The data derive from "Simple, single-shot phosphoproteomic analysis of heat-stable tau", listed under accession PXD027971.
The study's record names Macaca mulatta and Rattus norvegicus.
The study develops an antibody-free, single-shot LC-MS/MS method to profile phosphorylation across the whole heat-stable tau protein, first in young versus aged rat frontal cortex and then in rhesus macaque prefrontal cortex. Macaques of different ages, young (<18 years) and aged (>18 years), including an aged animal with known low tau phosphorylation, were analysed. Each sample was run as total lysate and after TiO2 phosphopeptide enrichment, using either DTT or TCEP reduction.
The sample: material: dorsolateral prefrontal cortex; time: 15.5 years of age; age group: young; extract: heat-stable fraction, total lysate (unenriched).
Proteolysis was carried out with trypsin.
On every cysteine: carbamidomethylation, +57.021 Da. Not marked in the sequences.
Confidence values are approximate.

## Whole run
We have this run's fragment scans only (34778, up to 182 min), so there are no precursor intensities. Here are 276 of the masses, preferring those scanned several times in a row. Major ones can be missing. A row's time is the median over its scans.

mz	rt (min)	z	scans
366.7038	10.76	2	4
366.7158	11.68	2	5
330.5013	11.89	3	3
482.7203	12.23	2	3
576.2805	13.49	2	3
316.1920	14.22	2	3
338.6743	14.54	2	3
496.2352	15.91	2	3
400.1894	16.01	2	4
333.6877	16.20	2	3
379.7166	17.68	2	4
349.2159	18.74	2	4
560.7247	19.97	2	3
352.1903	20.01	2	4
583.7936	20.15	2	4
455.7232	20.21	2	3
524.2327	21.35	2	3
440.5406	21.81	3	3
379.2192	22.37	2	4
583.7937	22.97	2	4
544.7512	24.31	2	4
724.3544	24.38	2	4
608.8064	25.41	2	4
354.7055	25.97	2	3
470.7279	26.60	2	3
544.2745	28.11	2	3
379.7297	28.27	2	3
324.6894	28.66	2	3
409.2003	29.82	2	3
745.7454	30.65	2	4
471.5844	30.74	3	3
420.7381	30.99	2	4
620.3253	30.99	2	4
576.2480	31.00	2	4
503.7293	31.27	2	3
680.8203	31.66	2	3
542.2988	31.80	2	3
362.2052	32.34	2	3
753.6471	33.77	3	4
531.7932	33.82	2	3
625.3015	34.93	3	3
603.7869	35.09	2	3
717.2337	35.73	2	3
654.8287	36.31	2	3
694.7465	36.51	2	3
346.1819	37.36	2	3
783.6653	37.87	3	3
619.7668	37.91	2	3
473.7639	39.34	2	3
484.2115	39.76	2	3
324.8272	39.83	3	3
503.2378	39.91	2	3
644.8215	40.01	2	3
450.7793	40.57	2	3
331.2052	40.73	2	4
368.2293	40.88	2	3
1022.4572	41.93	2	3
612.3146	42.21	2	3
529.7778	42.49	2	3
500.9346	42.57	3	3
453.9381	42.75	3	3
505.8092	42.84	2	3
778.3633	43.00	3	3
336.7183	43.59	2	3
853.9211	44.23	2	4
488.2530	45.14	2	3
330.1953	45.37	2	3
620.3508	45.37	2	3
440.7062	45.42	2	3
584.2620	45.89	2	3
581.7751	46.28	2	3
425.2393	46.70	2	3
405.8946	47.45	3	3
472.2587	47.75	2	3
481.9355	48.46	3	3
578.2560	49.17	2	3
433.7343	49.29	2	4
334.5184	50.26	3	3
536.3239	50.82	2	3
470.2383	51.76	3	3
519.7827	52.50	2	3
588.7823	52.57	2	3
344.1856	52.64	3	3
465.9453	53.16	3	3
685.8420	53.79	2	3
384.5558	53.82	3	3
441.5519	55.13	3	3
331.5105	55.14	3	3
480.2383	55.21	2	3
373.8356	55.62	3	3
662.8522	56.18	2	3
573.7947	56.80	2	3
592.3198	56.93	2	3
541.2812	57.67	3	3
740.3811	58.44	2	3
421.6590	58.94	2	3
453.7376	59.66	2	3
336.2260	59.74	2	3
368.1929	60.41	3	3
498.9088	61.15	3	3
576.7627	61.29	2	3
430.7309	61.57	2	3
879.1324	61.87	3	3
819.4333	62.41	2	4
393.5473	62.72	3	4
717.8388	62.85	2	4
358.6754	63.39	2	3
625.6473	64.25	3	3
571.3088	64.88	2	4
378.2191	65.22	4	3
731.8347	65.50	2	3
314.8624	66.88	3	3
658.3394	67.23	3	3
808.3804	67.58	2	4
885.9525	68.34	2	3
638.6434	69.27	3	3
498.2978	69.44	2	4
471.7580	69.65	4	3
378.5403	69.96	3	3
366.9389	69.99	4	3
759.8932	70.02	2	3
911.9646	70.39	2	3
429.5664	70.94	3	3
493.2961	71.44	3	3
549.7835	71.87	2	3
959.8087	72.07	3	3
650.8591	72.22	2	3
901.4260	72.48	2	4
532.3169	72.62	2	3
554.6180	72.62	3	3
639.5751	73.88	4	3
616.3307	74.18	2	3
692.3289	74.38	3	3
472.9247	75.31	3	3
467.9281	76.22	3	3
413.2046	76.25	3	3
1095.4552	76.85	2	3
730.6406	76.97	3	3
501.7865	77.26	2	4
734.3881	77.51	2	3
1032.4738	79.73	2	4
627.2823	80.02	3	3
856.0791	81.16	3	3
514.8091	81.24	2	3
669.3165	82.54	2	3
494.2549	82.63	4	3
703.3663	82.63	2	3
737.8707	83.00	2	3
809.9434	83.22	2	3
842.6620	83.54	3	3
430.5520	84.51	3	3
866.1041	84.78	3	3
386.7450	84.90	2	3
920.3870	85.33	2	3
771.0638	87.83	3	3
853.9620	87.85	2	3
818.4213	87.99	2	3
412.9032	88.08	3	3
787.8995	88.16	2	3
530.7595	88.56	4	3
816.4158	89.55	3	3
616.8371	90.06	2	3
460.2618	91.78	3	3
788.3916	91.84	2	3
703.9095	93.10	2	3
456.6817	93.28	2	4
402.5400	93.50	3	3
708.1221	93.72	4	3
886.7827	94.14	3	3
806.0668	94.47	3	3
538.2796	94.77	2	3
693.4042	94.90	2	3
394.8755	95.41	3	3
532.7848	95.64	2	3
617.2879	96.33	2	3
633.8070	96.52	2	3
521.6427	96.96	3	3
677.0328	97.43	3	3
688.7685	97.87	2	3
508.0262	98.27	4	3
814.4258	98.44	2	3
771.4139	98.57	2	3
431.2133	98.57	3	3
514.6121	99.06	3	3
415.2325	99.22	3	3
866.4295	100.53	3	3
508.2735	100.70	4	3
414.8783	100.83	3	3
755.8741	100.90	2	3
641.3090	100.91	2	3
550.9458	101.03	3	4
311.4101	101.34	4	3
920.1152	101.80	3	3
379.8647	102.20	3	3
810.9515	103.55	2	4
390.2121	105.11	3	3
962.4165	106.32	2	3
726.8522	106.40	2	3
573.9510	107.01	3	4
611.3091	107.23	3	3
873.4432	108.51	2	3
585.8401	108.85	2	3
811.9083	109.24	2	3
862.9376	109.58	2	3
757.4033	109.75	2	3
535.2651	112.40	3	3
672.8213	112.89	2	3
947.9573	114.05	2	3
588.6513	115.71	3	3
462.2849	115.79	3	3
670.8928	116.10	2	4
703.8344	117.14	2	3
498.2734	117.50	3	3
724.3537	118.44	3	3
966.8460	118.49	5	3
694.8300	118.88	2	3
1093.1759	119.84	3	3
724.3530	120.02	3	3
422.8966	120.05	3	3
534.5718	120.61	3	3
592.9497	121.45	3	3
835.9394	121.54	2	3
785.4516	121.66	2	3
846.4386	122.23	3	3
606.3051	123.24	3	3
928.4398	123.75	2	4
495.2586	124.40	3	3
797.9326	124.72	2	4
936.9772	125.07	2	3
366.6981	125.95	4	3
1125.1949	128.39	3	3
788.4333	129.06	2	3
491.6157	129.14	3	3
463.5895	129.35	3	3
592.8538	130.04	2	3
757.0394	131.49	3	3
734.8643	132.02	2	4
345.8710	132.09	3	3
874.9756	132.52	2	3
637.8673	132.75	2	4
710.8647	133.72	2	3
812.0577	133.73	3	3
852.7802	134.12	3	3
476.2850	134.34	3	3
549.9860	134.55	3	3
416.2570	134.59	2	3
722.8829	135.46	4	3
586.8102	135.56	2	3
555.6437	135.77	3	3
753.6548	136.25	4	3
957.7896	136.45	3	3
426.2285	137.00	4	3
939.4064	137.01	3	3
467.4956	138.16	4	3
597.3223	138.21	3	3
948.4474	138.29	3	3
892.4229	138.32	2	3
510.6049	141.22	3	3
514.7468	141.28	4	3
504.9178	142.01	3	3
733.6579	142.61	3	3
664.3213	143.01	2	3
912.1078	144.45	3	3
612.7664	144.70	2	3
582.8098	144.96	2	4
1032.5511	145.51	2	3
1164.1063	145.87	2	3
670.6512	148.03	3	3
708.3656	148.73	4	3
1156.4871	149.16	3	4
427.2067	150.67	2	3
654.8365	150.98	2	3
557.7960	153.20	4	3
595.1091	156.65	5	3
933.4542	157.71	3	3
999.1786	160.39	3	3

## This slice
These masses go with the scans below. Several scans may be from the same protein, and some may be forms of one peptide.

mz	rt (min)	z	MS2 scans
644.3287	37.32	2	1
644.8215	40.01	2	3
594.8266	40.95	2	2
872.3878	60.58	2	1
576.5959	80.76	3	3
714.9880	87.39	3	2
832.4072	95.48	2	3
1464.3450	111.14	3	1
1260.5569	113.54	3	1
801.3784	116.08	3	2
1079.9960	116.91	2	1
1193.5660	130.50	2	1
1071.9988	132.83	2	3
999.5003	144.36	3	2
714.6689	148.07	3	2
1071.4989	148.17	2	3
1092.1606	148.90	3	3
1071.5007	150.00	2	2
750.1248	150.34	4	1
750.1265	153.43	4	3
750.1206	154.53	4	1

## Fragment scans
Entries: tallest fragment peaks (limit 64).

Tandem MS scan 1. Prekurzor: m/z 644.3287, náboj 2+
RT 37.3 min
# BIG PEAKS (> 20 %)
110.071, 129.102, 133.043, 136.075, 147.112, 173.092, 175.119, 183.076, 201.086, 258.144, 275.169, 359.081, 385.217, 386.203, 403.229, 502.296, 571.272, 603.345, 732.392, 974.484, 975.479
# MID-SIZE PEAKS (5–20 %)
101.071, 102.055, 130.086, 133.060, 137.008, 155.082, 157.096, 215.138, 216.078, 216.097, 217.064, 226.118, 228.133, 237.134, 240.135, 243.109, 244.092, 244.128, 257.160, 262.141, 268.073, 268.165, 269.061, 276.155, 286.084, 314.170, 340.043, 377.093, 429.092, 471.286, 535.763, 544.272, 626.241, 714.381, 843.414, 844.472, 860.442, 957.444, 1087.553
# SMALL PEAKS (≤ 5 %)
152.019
Fragment ions:
immonium Q: 101.07
a1: 102.06
y1-H2O: 129.10
y1-NH3: 130.09
y1: 147.11
a2: 173.09
b2-H2O: 183.08
b2: 201.09
internal-IN: 228.13
internal-NQ: 243.11
y2-H2O: 257.16
y2-NH3: 258.14
y2: 275.17
b3: 314.17
y3-H2O: 385.22
y3-NH3: 386.20
y3: 403.23
y4: 502.30
y5: 603.35
y6-H2O: 714.38
y6: 732.39
y7-NH3: 843.41
y7: 860.44
y8: 974.48
Shortlist:
- EAINQETVQQK - 99%

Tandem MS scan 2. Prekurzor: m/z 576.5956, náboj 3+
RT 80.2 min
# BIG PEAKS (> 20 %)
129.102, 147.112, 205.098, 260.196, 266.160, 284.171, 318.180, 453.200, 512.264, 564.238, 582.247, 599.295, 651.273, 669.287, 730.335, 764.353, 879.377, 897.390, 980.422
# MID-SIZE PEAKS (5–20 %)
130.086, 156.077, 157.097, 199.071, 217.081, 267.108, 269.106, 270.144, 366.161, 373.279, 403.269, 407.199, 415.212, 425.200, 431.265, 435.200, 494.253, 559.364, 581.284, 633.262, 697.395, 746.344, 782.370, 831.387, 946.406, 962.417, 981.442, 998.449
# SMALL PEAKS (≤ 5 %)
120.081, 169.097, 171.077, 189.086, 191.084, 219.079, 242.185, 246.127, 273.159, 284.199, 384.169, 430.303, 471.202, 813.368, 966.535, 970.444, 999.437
Fragment ions:
y1-H2O: 129.10
y1-NH3: 130.09
y1: 147.11
a2: 189.09
internal-MS-CO: 191.08
b2-H2O: 199.07
b2: 217.08
internal-MS: 219.08
y2-H2O: 266.16
internal-HE: 267.11
internal-MH: 269.11
y2: 284.17
internal-PMH: 366.16
y3: 415.21
b4-H2O: 435.20
y4-H2O: 494.25
y4: 512.26
b5-H2O: 564.24
y5-H2O: 581.28
b5: 582.25
y5: 599.30
b6-H2O: 651.27
b6: 669.29
y6: 730.34
b7-H2O: 764.35
b7: 782.37
y7-H2O: 813.37
y7: 831.39
b8-H2O: 879.38
b8: 897.39
y8: 946.41
a9: 970.44
b9-H2O: 980.42
b9: 998.45
Shortlist:
- ESVHESIDTMSPMHK - 99%

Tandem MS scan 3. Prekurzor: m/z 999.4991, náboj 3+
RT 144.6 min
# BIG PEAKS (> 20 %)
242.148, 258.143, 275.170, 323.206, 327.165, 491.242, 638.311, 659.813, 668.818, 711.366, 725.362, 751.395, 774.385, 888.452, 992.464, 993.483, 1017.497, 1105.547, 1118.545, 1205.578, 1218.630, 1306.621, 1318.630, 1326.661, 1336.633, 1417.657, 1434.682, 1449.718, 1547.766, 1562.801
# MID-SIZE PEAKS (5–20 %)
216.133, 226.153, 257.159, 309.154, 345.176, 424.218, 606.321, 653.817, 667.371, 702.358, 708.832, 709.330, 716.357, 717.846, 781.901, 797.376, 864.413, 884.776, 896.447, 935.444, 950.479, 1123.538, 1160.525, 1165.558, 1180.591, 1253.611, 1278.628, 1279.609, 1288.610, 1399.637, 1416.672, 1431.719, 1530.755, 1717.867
Fragment ions:
internal-SK: 216.13
internal-KP: 226.15
internal-IQ: 242.15
y2-H2O: 257.16
y2-NH3: 258.14
y2: 275.17
internal-KPP: 323.21
b3-H2O: 327.17
b3: 345.18
b4-H2O: 424.22
y4: 491.24
internal-PPKPAD: 606.32
y5: 638.31
y11++: 653.82
b13-H2O++: 659.81
b6: 667.37
b13++: 668.82
y12-H2O++: 708.83
y12-NH3++: 709.33
b14-H2O++: 716.36
y12++: 717.85
b14++: 725.36
y6: 751.40
y13++: 774.39
b15++: 781.90
y24+++: 884.78
y7: 888.45
b17++: 896.45
b9: 950.48
parent-H2O+++: 993.48
y8: 1017.50
y9: 1118.55
b21++: 1123.54
y21++: 1165.56
y10: 1205.58
b23++: 1253.61
b12: 1279.61
y11-H2O: 1288.61
y11: 1306.62
b13-H2O: 1318.63
y24++: 1326.66
b13: 1336.63
y12-H2O: 1416.67
y12-NH3: 1417.66
b14-H2O: 1431.72
y12: 1434.68
b14: 1449.72
y13-NH3: 1530.76
y13: 1547.77
b15: 1562.80
y15: 1717.87
Shortlist:
- ESKPPKPADEEAGIIQTSTEHIFSEQK - 99%

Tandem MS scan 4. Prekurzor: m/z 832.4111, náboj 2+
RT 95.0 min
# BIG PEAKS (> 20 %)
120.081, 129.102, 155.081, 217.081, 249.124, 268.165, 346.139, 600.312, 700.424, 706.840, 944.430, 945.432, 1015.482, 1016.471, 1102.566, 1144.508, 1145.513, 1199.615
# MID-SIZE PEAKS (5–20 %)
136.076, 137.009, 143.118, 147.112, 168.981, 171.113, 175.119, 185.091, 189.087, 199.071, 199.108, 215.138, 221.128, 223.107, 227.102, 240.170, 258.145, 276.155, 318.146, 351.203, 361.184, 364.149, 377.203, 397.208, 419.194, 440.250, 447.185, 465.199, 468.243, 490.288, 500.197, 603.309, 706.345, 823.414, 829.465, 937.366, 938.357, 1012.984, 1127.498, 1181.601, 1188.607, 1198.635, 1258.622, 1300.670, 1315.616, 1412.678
Fragment ions:
immonium F: 120.08
y1-H2O: 129.10
y1: 147.11
a2: 189.09
b2-H2O: 199.07
b2: 217.08
y2-H2O: 258.15
y2: 276.16
b3-H2O: 346.14
b3: 364.15
y3: 377.20
b4-H2O: 447.19
b4: 465.20
y4: 490.29
internal-PSGQ(deam)E: 500.20
y11++: 600.31
y6: 700.42
y7: 829.47
y10: 1102.57
y11-H2O: 1181.60
y11: 1199.62
y12: 1300.67
Shortlist:
- DTFTPSGQ(deam)EPILTEK - 95%

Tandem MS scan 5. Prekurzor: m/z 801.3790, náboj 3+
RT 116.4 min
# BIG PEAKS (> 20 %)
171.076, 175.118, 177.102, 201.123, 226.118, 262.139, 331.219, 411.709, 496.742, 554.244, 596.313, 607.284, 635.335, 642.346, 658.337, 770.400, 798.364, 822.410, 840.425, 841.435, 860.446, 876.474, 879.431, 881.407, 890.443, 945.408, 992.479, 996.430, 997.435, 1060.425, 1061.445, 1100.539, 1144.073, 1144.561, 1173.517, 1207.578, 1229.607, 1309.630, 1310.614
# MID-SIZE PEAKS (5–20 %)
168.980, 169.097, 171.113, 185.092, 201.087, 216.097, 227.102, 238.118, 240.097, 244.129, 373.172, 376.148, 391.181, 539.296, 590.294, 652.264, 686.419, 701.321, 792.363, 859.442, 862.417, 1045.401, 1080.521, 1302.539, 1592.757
Fragment ions:
b2-H2O: 226.12
b2-NH3: 227.10
b2: 244.13
y2: 262.14
y3-H2O: 373.17
y3: 391.18
y4: 554.24
b6: 642.35
internal-PFYED: 652.26
y5: 701.32
b8: 770.40
y6: 798.36
b9: 841.44
y7-CH4SO: 881.41
y7: 945.41
y8-CH4SO: 996.43
y8-CH4SO 13C: 997.44
y8: 1060.43
b12: 1100.54
y9: 1173.52
b13: 1229.61
y10: 1302.54
Shortlist:
- DKIEGVGAATSAELDM(ox)PFYEDK - 90%

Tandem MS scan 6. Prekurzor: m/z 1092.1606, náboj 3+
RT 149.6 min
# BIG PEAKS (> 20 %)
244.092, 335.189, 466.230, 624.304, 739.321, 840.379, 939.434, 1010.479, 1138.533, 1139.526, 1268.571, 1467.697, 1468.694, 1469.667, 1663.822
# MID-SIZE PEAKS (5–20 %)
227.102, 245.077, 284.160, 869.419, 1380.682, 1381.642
Fragment ions:
internal-EP: 227.10
b2: 244.09
internal-PVS: 284.16
y3: 335.19
y4: 466.23
y6: 624.30
y7: 739.32
y8: 840.38
y9: 939.43
y10: 1010.48
y11: 1138.53
y13: 1380.68
y14: 1467.70
y14 13C: 1468.69
y16: 1663.82
Shortlist:
- DQEPTTDMSKQDSFPVSLEQAVTDSAMTSK via the M+1 peak - 35%
- DQEPTTDMSKQDSFPVSLEQ(deam)AVTDSAMTSK - 20%
- DQEPTTDMSKQ(deam)DSFPVSLEQAVTDSAMTSK - 10%
- DQ(deam)EPTTDMSKQDSFPVSLEQAVTDSAMTSK - 10%
- something else - 25%

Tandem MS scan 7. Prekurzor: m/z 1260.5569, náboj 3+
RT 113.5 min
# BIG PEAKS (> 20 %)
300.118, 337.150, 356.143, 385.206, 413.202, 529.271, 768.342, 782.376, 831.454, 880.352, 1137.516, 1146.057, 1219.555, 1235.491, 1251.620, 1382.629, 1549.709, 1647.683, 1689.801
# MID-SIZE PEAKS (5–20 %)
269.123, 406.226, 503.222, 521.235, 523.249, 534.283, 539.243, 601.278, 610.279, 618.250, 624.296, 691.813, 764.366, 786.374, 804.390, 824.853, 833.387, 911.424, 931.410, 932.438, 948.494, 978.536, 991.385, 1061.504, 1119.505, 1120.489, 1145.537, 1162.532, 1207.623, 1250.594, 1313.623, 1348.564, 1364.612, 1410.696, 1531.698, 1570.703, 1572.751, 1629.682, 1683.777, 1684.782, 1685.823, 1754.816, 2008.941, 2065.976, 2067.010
Fragment ions:
internal-PSD: 300.12
b3-H2O: 337.15
internal-PEE: 356.14
internal-PSDL: 413.20
b5-H2O: 521.24
internal-PPAQE: 523.25
y4: 529.27
b5: 539.24
y10++: 618.25
internal-PPAQET: 624.30
y7-H3PO4: 782.38
b8-H2O: 786.37
b8: 804.39
y7: 880.35
y8-H3PO4: 911.42
b9: 932.44
y8-H2O: 991.39
y10-H3PO4: 1137.52
b11: 1162.53
b12: 1219.56
y10: 1235.49
y11-H3PO4: 1250.59
y11: 1348.56
b13-H2O: 1364.61
b13: 1382.63
y14-H3PO4: 1549.71
b15: 1570.70
y14-H2O: 1629.68
y14: 1647.68
b16: 1683.78
b16 13C: 1684.78
b17: 1754.82
Shortlist:
- EPQPSPPAQETGYSTLAQSYPSDLPEEPSS(ph)PQER - 75%
- EPQPSPPAQETGYSTLAQSYPSDLPEEPS(ph)SPQER - 15%
The fragments leave the site open.

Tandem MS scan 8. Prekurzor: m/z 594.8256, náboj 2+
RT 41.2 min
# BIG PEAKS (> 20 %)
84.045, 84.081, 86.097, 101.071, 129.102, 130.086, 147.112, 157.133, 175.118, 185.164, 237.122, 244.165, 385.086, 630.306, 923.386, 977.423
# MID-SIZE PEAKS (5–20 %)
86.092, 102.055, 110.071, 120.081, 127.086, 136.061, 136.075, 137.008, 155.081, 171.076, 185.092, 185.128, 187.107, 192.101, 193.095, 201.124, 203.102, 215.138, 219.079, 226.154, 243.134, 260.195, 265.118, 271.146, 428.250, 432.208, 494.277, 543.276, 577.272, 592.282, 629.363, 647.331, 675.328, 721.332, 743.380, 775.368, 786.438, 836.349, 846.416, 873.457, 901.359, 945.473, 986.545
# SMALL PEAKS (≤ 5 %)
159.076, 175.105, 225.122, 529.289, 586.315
Fragment ions:
immonium E-H2O: 84.05
immonium K-NH3: 84.08
immonium L/I: 86.10
immonium E: 102.06
y1-H2O: 129.10
y1-NH3: 130.09
y1: 147.11
a2: 175.11
b2-H2O: 185.09
b2: 203.10
y2-H2O: 226.15
y2: 244.17
internal-KEAV: 428.25
parent-NH3++: 586.32
y7: 786.44
b8: 846.42
y8: 873.46
b9: 945.47
y9: 986.55
Shortlist:
- TTISDKEAVPK - 99%

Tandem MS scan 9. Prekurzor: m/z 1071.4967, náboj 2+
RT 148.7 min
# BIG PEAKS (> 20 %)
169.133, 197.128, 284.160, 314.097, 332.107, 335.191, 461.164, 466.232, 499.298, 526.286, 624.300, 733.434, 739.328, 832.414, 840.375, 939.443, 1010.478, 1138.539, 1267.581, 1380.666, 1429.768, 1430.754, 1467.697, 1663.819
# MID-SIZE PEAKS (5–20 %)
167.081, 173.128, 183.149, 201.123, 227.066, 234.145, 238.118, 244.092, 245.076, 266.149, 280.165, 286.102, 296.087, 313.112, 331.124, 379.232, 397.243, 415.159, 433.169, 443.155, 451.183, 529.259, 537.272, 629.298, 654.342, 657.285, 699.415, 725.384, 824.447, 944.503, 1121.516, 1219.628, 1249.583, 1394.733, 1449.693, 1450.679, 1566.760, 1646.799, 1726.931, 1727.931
Fragment ions:
internal-PV-CO: 169.13
internal-SL-CO: 173.13
internal-PV: 197.13
internal-SL: 201.12
b2-H2O: 227.07
y2: 234.15
b2: 245.08
internal-PVS-H2O: 266.15
internal-PVS: 284.16
b3-H2O: 314.10
b3: 332.11
y3: 335.19
internal-PVSL: 397.24
b4-H2O: 461.16
y4: 466.23
internal-PVSLE: 526.29
y5: 537.27
y6: 624.30
internal-PVSLEQ: 654.34
b6-H2O: 657.29
y7: 739.33
y16++: 832.41
y8: 840.38
y9: 939.44
y10: 1010.48
y11-NH3: 1121.52
y11: 1138.54
y12: 1267.58
y13: 1380.67
y14-H2O: 1449.69
y14-NH3: 1450.68
y14: 1467.70
y15: 1566.76
y16-NH3: 1646.80
y16: 1663.82
Shortlist:
- Q(deam)DSFPVSLEQAVTDSAMTSK - 99%

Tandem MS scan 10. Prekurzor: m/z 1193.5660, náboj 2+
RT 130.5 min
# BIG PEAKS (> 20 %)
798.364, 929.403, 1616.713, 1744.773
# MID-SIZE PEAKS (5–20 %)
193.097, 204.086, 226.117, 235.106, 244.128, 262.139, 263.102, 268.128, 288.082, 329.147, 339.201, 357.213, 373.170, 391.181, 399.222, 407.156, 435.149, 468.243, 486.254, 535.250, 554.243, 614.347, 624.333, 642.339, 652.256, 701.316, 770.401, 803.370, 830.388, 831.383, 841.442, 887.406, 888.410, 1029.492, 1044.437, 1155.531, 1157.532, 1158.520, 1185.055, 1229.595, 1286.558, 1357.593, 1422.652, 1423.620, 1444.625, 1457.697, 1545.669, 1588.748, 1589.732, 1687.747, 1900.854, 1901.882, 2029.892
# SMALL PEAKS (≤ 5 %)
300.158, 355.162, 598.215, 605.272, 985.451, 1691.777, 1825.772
Relative to scan 5, the neutral mass is about 16.00 Da lighter. Shared peaks include scan 5's b8, b9, b13, y2, y3, y4, y5 and y6. Moved by the same mass: that scan's y7 to 929.40, y8 to 1044.44, y10 to 1286.56.
Fragment ions:
b2-H2O: 226.12
b2: 244.13
y2: 262.14
b3-H2O: 339.20
b3: 357.21
y3-H2O: 373.17
y3: 391.18
internal-IEGV: 399.22
b4-H2O: 468.24
b4: 486.25
y4: 554.24
a6: 614.35
b6-H2O: 624.33
b6: 642.34
internal-PFYED: 652.26
y5: 701.32
b8: 770.40
y6: 798.36
b9: 841.44
y7: 929.40
y8: 1044.44
b13: 1229.60
y10: 1286.56
y11: 1357.59
y12: 1444.63
b15: 1457.70
y13: 1545.67
b16: 1588.75
y14: 1616.71
y15: 1687.75
y16: 1744.77
y18: 1900.85
y19: 2029.89
Shortlist:
- DKIEGVGAATSAELDMPFYEDK - 90%

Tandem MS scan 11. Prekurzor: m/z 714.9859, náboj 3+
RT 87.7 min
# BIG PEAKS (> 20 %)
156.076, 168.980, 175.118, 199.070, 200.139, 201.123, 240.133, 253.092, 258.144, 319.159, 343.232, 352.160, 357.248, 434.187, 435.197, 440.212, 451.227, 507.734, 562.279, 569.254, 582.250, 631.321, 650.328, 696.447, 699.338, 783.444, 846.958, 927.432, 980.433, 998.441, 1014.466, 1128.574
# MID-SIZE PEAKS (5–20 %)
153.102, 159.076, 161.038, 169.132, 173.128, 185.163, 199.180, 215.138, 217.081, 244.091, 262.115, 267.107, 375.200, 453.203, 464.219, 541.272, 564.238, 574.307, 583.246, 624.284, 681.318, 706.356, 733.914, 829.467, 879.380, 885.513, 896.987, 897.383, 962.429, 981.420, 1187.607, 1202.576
Compared with scan 2, this peptide measures about 415.17 Da heavier. Recurring here: that scan's b2, b5, b8 and b9. Moved by the same mass: scan 2's y1 to 562.28 (y5 here), y2 to 699.34 (y6 here), y4 to 927.43 (y8 here), y5 to 1014.47 (y9 here).
Fragment ions:
b2-H2O: 199.07
b2: 217.08
y3: 319.16
y4: 434.19
b4-H2O: 435.20
b4: 453.20
y8++: 464.22
y9++: 507.73
y5: 562.28
b5-H2O: 564.24
b5: 582.25
y6: 699.34
b8-H2O: 879.38
b8: 897.38
y8: 927.43
b9-H2O: 980.43
b9: 998.44
y9: 1014.47
Shortlist:
- ESVHESIDTMSPMHKN(deam)GDK - 98%

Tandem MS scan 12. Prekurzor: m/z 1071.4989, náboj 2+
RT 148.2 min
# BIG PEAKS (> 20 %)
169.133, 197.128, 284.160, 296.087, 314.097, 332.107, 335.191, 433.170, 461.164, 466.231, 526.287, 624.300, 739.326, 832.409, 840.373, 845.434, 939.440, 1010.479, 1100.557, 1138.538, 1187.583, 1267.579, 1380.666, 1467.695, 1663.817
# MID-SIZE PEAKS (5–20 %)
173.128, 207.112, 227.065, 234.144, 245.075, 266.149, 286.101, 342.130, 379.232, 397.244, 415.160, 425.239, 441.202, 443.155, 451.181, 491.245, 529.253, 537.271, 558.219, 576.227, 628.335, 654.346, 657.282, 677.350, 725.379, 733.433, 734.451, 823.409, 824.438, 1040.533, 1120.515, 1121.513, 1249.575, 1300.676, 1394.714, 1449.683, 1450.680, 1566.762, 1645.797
Same precursor as scan 9. The peaks in common include scan 9's y10, y11, y12, y13, y14, y15, y16 and y16++.
Fragment ions:
internal-PV-CO: 169.13
internal-PV: 197.13
b2-H2O: 227.07
y2: 234.14
b2: 245.08
internal-PVS-H2O: 266.15
internal-PVS: 284.16
b3-H2O: 314.10
b3: 332.11
y3: 335.19
internal-PVSL: 397.24
b4-H2O: 461.16
y4: 466.23
internal-PVSLE: 526.29
y5: 537.27
b5-H2O: 558.22
b5: 576.23
y6: 624.30
internal-PVSLEQ: 654.35
b6-H2O: 657.28
y7: 739.33
y16-H2O++: 823.41
y16++: 832.41
y8: 840.37
y9: 939.44
y10: 1010.48
y11-NH3: 1121.51
y11: 1138.54
y12-H2O: 1249.58
y12: 1267.58
y13: 1380.67
y14-H2O: 1449.68
y14-NH3: 1450.68
y14: 1467.70
y15: 1566.76
y16-H2O: 1645.80
y16: 1663.82
Shortlist:
- Q(deam)DSFPVSLEQAVTDSAMTSK - 99%

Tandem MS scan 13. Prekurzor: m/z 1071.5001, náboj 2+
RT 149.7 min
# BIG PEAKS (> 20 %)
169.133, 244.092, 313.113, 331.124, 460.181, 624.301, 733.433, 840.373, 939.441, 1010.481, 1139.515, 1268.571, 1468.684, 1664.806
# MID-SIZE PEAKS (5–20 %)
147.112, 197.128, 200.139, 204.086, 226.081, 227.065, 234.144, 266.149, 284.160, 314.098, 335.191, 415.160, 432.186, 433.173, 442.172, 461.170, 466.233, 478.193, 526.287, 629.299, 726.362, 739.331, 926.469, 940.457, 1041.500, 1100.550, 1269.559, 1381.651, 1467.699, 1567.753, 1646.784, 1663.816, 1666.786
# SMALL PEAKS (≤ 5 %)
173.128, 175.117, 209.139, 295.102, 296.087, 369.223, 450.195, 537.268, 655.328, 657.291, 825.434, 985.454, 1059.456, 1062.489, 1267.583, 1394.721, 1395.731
Same precursor as scan 12, but 2 min later. A modification may sit on another residue here, which would move the fragments between the two sites. The peaks in common include scan 12's y3, y4, y5, y6, y7, y8, y9 and y10.
Fragment ions:
y1: 147.11
internal-PV-CO: 169.13
internal-PV: 197.13
b2-H2O: 226.08
b2-NH3: 227.07
y2: 234.14
b2: 244.09
internal-PVS-H2O: 266.15
internal-PVS: 284.16
b3-H2O: 313.11
b3-NH3: 314.10
b3: 331.12
y3: 335.19
a4: 450.20
b4-H2O: 460.18
b4-NH3: 461.17
y4: 466.23
b4: 478.19
internal-PVSLE: 526.29
y5: 537.27
y6: 624.30
internal-PVSLEQ(deam): 655.33
b6-NH3: 657.29
y7: 739.33
y8: 840.37
y9: 939.44
b9-H2O: 985.45
y10: 1010.48
parent-H2O++: 1062.49
y11: 1139.52
y12: 1268.57
y13: 1381.65
y14: 1468.68
y15: 1567.75
y16-H2O: 1646.78
y16: 1664.81
Shortlist:
- QDSFPVSLEQ(deam)AVTDSAMTSK - 99%

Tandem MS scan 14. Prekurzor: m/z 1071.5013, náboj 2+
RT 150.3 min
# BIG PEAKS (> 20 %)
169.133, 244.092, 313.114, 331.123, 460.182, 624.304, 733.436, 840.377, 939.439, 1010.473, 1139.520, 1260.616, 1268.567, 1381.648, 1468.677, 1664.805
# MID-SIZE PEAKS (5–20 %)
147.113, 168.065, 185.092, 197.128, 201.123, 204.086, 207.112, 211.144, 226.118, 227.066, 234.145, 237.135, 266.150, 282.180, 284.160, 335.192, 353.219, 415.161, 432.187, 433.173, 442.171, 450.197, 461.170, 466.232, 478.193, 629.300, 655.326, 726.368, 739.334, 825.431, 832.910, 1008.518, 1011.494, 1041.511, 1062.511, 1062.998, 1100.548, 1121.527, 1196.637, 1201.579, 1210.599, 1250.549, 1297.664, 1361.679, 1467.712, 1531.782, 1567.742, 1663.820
The same precursor as scan 13. The peaks in common include scan 13's y9, y10, y11, y12, y13, y14, y15 and y16.
Fragment ions:
y1: 147.11
internal-PV-CO: 169.13
internal-PV: 197.13
internal-SL: 201.12
b2-NH3: 227.07
y2: 234.15
b2: 244.09
internal-PVS-H2O: 266.15
internal-PVS: 284.16
b3-H2O: 313.11
b3: 331.12
y3: 335.19
a4: 450.20
b4-H2O: 460.18
b4-NH3: 461.17
y4: 466.23
b4: 478.19
y6: 624.30
internal-PVSLEQ(deam): 655.33
y7: 739.33
y16++: 832.91
y8: 840.38
y9: 939.44
y10: 1010.47
y11: 1139.52
y12-H2O: 1250.55
y12: 1268.57
y13: 1381.65
y14: 1468.68
y15: 1567.74
y16: 1664.81
Shortlist:
- QDSFPVSLEQ(deam)AVTDSAMTSK - 99%

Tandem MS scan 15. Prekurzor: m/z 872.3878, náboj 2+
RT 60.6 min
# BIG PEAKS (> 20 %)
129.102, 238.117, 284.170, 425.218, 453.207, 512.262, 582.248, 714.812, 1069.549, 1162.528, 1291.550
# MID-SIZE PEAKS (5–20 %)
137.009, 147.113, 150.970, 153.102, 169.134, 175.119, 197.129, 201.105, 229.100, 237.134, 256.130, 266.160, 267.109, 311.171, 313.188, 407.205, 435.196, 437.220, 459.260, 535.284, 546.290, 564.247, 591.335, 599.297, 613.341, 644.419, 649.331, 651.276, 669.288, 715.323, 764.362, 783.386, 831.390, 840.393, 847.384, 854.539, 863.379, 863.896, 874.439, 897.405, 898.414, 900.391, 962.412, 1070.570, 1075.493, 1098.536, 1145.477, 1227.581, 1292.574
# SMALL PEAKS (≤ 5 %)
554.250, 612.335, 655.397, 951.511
Compared with scan 2, the neutral mass is about 16.00 Da heavier. Shared peaks include scan 2's b5, b6, b8, y1, y2, y4 and y5. Moved by the same mass: that scan's y7 to 847.38, y8 to 962.41.
Fragment ions:
y1-H2O: 129.10
y1: 147.11
y2-H2O: 266.16
y2: 284.17
a4: 425.22
b4-H2O: 435.20
b4: 453.21
y4: 512.26
b5-H2O: 564.25
b5: 582.25
y5: 599.30
b6-H2O: 651.28
b6: 669.29
y12++: 714.81
y13++: 764.36
y7-CH4SO: 783.39
parent-CH4SO++: 840.39
y7: 847.38
parent-H2O++: 863.38
b8: 897.41
y8-CH4SO: 898.41
y8: 962.41
y9: 1075.49
b10: 1145.48
y10: 1162.53
y11: 1291.55
Shortlist:
- ESVHESIDTM(ox)SPMHK - 99%

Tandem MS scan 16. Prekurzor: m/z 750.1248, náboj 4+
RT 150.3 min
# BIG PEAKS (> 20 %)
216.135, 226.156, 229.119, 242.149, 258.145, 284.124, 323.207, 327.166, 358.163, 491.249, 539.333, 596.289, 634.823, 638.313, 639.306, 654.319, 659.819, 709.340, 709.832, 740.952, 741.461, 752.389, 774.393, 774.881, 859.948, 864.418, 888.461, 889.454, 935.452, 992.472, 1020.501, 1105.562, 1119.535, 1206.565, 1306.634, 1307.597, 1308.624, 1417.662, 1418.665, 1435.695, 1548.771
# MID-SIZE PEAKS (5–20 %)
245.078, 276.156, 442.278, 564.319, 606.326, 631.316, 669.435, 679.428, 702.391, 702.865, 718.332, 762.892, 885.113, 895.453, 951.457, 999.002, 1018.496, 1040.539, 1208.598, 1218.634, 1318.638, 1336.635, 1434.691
Relative to scan 3, this peptide measures about 0.99 Da heavier. Recurring here: scan 3's b13. Moved by the same mass: scan 3's y5 to 639.31, y6 to 752.39, y7 to 889.45, y8 to 1018.50, y9 to 1119.54.
Fragment ions:
internal-SK: 216.14
internal-KP: 226.16
internal-DE: 245.08
y2-H2O: 258.15
y2: 276.16
internal-PAD: 284.12
b3-H2O: 327.17
b11-NH3++: 596.29
internal-PPKPAD: 606.33
b12-H2O++: 631.32
y5: 639.31
y11++: 654.32
b13-H2O++: 659.82
y12-H2O++: 709.34
y12-NH3++: 709.83
y12++: 718.33
y6: 752.39
y13++: 774.88
y15++: 859.95
y24+++: 885.11
y7: 889.45
y16++: 895.45
y17-NH3++: 951.46
y8: 1018.50
y9: 1119.54
y10: 1206.57
b11: 1208.60
y11: 1307.60
b13-H2O: 1318.64
b13: 1336.64
y12-H2O: 1417.66
y12-NH3: 1418.67
y26++: 1434.69
y12: 1435.70
y13: 1548.77
Shortlist:
- ESKPPKPADEEAGIIQTSTEHIFSEQ(deam)K - 90%

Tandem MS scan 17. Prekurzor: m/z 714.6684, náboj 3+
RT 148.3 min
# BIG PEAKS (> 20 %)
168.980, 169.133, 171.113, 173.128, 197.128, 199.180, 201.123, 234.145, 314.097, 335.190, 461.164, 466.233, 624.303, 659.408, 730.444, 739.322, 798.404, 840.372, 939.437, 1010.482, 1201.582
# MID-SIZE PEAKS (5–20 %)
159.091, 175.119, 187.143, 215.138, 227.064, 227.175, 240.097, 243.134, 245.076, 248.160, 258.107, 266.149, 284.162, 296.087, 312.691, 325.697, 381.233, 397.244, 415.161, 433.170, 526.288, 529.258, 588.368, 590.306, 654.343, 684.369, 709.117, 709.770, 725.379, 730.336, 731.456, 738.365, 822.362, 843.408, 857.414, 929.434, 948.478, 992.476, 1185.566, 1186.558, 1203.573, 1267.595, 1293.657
Same neutral mass as scan 12, at another charge and at about the same time. Shared peaks include scan 12's y3, y4, y6, y7, y8, y9, y10 and y12.
Fragment ions:
b2-H2O: 227.06
y2: 234.15
b2: 245.08
internal-PVS-H2O: 266.15
internal-PVS: 284.16
b3-H2O: 314.10
y3: 335.19
internal-PVSL: 397.24
b4-H2O: 461.16
y4: 466.23
internal-PVSLE: 526.29
y6: 624.30
internal-PVSLEQ: 654.34
y7: 739.32
y8-H2O: 822.36
y8: 840.37
b8-H2O: 857.41
y9: 939.44
y10-H2O: 992.48
y10: 1010.48
b11-H2O: 1185.57
b11: 1203.57
y12: 1267.60
Shortlist:
- Q(deam)DSFPVSLEQAVTDSAMTSK - 99%

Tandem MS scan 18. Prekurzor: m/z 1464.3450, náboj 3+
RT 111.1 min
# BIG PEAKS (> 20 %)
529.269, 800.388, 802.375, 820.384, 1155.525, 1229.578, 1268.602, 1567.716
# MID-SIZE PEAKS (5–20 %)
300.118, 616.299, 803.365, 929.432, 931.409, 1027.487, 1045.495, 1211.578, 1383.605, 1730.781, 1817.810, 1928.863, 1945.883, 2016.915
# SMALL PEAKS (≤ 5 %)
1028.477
Fragment ions:
internal-PSD: 300.12
y4: 529.27
y5: 616.30
y7: 800.39
b7-H2O: 802.38
b7-NH3: 803.37
b7: 820.38
y8: 929.43
b9-H2O: 1027.49
b9-NH3: 1028.48
b9: 1045.50
y10: 1155.53
b11-H2O: 1211.58
b11: 1229.58
y11: 1268.60
y14: 1567.72
y15: 1730.78
y16: 1817.81
y17-NH3: 1928.86
y17: 1945.88
y18: 2016.92
Shortlist:
- EFQTGKEPQPSPPAQETGYSTLAQSYPSDLPEEPSSPQER via the M+1 peak - 80%
- EFQTGKEPQPSPPAQ(deam)ETGYSTLAQSYPSDLPEEPSSPQER - 5%
The 1 Da shift has two readings: isotope or deamidation.

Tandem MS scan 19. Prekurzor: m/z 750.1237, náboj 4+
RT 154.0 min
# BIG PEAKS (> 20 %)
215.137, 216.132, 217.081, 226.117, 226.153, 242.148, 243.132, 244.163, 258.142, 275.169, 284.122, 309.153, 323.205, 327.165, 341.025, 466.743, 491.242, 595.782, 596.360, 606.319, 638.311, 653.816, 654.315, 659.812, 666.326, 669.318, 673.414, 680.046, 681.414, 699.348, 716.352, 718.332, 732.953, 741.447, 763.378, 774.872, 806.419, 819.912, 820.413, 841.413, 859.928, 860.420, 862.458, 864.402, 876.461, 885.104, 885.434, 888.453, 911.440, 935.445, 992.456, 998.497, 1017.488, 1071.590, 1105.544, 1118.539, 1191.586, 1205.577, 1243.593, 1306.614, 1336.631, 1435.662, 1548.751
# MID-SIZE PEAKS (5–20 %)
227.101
Same precursor as scan 16, but 4 min later. A modification may sit on another residue here, which would move the fragments between the two sites. The peaks in common include that scan's b13, y12++, y13, y13++ and y24+++.
Fragment ions:
b2: 217.08
internal-AGI: 242.15
y2-NH3: 258.14
y2: 275.17
internal-PAD: 284.12
internal-KPP: 323.21
b3-H2O: 327.17
b9-H2O++: 466.74
y4: 491.24
b11-H2O++: 595.78
internal-PPKPAD: 606.32
y5: 638.31
y11++: 653.82
y11++ 13C: 654.32
b13-H2O++: 659.81
b14-H2O++: 716.35
y12++: 718.33
y13++: 774.87
y22+++: 820.41
y15++: 859.93
y24+++: 885.10
y24+++ 13C: 885.43
y7: 888.45
y8: 1017.49
y9: 1118.54
y10: 1205.58
y11: 1306.61
b13: 1336.63
y12: 1435.66
y13: 1548.75
Shortlist:
- ESKPPKPADEEAGIIQ(deam)TSTEHIFSEQK - 99%

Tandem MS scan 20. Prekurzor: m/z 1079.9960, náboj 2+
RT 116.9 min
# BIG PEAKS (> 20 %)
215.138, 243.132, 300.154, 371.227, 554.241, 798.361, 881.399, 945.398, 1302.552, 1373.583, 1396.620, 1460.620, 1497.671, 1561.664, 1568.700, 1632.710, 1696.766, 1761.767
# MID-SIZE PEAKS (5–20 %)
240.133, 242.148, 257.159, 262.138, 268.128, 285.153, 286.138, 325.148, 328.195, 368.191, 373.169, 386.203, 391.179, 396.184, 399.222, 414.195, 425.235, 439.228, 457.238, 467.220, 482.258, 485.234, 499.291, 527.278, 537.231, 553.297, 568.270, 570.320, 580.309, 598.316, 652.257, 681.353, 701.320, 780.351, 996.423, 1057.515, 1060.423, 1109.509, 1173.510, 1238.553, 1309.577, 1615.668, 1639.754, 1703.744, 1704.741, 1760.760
Relative to scan 5, the neutral mass is about 243.14 Da lighter. The peaks in common include scan 5's y2, y3, y4, y6, y7, y8, y9 and y10.
Fragment ions:
a2: 215.14
b2: 243.13
y2: 262.14
internal-EGV-H2O: 268.13
internal-GVGA: 285.15
internal-EGV: 286.14
b3: 300.15
a4: 371.23
y3-H2O: 373.17
y3: 391.18
b4: 399.22
b6: 527.28
internal-PFYE: 537.23
y4: 554.24
a7: 570.32
b7-H2O: 580.31
b7: 598.32
internal-PFYED: 652.26
b8-H2O: 681.35
y6-H2O: 780.35
y6: 798.36
y7-CH4SO: 881.40
y7: 945.40
y8-CH4SO: 996.42
y8: 1060.42
y9-CH4SO: 1109.51
y9: 1173.51
y10-CH4SO: 1238.55
y10: 1302.55
y11: 1373.58
y12-CH4SO: 1396.62
y12: 1460.62
y13-CH4SO: 1497.67
y13: 1561.66
y14-CH4SO: 1568.70
y14-NH3: 1615.67
y14: 1632.71
y16-CH4SO: 1696.77
y15: 1703.74
y15 13C: 1704.74
y16: 1760.76
y16 13C: 1761.77
Shortlist:
- IEGVGAATSAELDM(ox)PFYEDK - 99%

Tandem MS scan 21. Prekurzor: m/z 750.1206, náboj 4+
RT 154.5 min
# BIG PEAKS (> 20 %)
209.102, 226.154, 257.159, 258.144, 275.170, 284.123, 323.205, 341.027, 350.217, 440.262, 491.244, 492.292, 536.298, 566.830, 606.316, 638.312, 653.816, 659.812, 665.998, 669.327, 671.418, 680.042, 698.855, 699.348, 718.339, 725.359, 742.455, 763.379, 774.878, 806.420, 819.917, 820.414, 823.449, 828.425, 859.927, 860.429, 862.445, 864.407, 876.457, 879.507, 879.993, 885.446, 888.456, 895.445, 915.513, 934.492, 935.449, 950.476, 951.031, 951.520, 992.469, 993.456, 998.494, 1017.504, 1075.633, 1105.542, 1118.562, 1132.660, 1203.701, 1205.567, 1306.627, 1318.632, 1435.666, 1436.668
The same precursor as scan 19. Recurring here: scan 19's y10, y11, y11++, y12, y12++, y13++, y15++ and y22+++.
Fragment ions:
y2-H2O: 257.16
y2-NH3: 258.14
y2: 275.17
internal-PAD: 284.12
internal-KPP: 323.21
y4: 491.24
y5: 638.31
y11++: 653.82
b13-H2O++: 659.81
y12++: 718.34
b14++: 725.36
y13++: 774.88
y22+++: 820.41
y15++: 859.93
y15++ 13C: 860.43
y7: 888.46
y16++: 895.45
b9: 950.48
y8: 1017.50
y9: 1118.56
y10: 1205.57
y11: 1306.63
b13-H2O: 1318.63
y12: 1435.67
y12 13C: 1436.67
Shortlist:
- ESKPPKPADEEAGIIQ(deam)TSTEHIFSEQK - 99%

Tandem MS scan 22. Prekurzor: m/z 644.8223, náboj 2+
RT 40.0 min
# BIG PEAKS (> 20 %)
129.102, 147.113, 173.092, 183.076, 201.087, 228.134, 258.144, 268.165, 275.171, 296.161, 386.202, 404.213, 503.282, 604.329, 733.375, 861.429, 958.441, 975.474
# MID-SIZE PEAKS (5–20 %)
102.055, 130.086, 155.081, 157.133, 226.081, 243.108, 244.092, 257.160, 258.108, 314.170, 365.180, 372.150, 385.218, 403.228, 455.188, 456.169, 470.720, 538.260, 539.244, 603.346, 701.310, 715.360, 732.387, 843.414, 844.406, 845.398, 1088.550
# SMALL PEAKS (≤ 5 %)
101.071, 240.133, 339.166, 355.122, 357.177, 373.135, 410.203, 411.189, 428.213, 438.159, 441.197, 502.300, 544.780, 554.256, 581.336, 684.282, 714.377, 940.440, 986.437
Relative to scan 1, the neutral mass is about 0.99 Da heavier. The peaks in common include that scan's b2, b3, y1 and y2. Moved by the same mass: that scan's y3 to 404.21, y4 to 503.28, y5 to 604.33, y6 to 733.38, y7 to 861.43.
Fragment ions:
immonium Q: 101.07
a1: 102.06
y1-H2O: 129.10
y1-NH3: 130.09
y1: 147.11
a2: 173.09
b2-H2O: 183.08
b2: 201.09
internal-IN: 228.13
internal-NQ: 243.11
y2-H2O: 257.16
internal-QE: 258.11
y2-NH3: 258.14
y2: 275.17
b3-H2O: 296.16
b3: 314.17
internal-VQ(deam)Q: 357.18
internal-NQE: 372.15
y3-H2O: 386.20
y3: 404.21
b4-H2O: 410.20
b4-NH3: 411.19
b4: 428.21
y4: 503.28
b5-H2O: 538.26
b5-NH3: 539.24
y9++: 544.78
y5: 604.33
y6-H2O: 715.36
y6: 733.38
y7-H2O: 843.41
y7-NH3: 844.41
y7: 861.43
y8-NH3: 958.44
y8: 975.47
y9: 1088.55
Shortlist:
- EAINQETVQ(deam)QK - 65%
- EAINQ(deam)ETVQQK - 5%
- something else - 30%
The fragments leave the site open.

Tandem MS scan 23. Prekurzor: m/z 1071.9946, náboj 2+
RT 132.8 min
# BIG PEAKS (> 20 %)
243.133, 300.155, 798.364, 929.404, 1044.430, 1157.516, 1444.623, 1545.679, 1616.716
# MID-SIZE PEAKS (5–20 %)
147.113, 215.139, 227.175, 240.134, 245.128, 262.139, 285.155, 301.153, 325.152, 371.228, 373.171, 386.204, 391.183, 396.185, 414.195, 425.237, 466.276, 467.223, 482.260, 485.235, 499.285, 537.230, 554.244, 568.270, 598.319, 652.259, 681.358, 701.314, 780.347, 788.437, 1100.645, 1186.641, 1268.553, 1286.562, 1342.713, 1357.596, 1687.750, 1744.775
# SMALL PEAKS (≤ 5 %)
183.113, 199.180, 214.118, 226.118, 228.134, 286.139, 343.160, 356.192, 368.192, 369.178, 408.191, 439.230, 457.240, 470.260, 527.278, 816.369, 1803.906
Against scan 20, this peptide measures about 16.00 Da lighter. The peaks in common include scan 20's b2, b3, b6, b7, y2, y3, y4 and y6. Shifted by that mass: scan 20's y7 to 929.40, y8 to 1044.43, y9 to 1157.52, y10 to 1286.56, y11 to 1357.60.
Fragment ions:
y1: 147.11
internal-GVG: 214.12
a2: 215.14
internal-VGA: 228.13
b2: 243.13
internal-PF: 245.13
y2: 262.14
internal-GVGA: 285.16
internal-EGV: 286.14
b3: 300.16
internal-EGVG: 343.16
y3-H2O: 373.17
y3: 391.18
internal-PFY: 408.19
a6: 499.29
b6: 527.28
internal-PFYE: 537.23
y4: 554.24
b7: 598.32
internal-PFYED: 652.26
b8-H2O: 681.36
y5: 701.31
y6-H2O: 780.35
y6: 798.36
y7: 929.40
y8: 1044.43
y9: 1157.52
y10-H2O: 1268.55
y10: 1286.56
y11: 1357.60
y12: 1444.62
y13: 1545.68
y14: 1616.72
y15: 1687.75
y16: 1744.78
Shortlist:
- IEGVGAATSAELDMPFYEDK - 99%

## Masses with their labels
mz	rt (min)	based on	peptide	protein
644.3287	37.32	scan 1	EAINQETVQQK	Microtubule-associated protein (G7N8T0)
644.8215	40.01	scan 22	EAINQETVQ(deam)QK (uncertain)	Microtubule-associated protein (G7N8T0), if the peptide is right
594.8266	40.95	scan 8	TTISDKEAVPK	Microtubule-associated protein (G7N8T0)
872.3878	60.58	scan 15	ESVHESIDTM(ox)SPMHK	Microtubule-associated protein (G7N8T0)
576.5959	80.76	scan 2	ESVHESIDTMSPMHK	Microtubule-associated protein (G7N8T0)
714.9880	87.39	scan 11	ESVHESIDTMSPMHKN(deam)GDK	Microtubule-associated protein (G7N8T0)
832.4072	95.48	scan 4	DTFTPSGQ(deam)EPILTEK	Microtubule-associated protein (G7N8T0)
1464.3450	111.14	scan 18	EFQTGKEPQPSPPAQETGYSTLAQSYPSDLPEEPSSPQER via the M+1 peak (uncertain)	Microtubule-associated protein (G7N8T0)
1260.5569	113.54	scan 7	EPQPSPPAQETGYSTLAQSYPSDLPEEPSS(ph)PQER (site uncertain)	Microtubule-associated protein (G7N8T0)
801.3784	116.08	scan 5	DKIEGVGAATSAELDM(ox)PFYEDK	Microtubule-associated protein (G7N8T0)
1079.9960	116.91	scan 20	IEGVGAATSAELDM(ox)PFYEDK	Microtubule-associated protein (G7N8T0)
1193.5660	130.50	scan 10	DKIEGVGAATSAELDMPFYEDK	Microtubule-associated protein (G7N8T0)
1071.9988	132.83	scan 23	IEGVGAATSAELDMPFYEDK	Microtubule-associated protein (G7N8T0)
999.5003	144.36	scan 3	ESKPPKPADEEAGIIQTSTEHIFSEQK	Microtubule-associated protein (G7N8T0)
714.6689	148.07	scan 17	Q(deam)DSFPVSLEQAVTDSAMTSK	Microtubule-associated protein (G7N8T0)
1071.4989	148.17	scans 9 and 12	Q(deam)DSFPVSLEQAVTDSAMTSK	Microtubule-associated protein (G7N8T0)
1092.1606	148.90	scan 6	DQEPTTDMSKQDSFPVSLEQAVTDSAMTSK via the M+1 peak (modification uncertain)	Microtubule-associated protein (G7N8T0)
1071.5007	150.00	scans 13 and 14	QDSFPVSLEQ(deam)AVTDSAMTSK	Microtubule-associated protein (G7N8T0)
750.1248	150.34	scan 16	ESKPPKPADEEAGIIQTSTEHIFSEQ(deam)K	Microtubule-associated protein (G7N8T0)
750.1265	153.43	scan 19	ESKPPKPADEEAGIIQ(deam)TSTEHIFSEQK	Microtubule-associated protein (G7N8T0)
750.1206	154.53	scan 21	ESKPPKPADEEAGIIQ(deam)TSTEHIFSEQK	Microtubule-associated protein (G7N8T0)

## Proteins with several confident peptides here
- Scans 1, 2, 3, 4, 5, 6, 7, 8, 9, 10, 11, 12, 13, 14, 15, 16, 17, 18, 19, 20, 21 and 23: 12 peptides of Microtubule-associated protein (EGK_04746, G7N8T0). These scans cover residues 413-438, 448-515, 545-566 and 600-658 of its 1827 residues. Scan 22 may belong here too.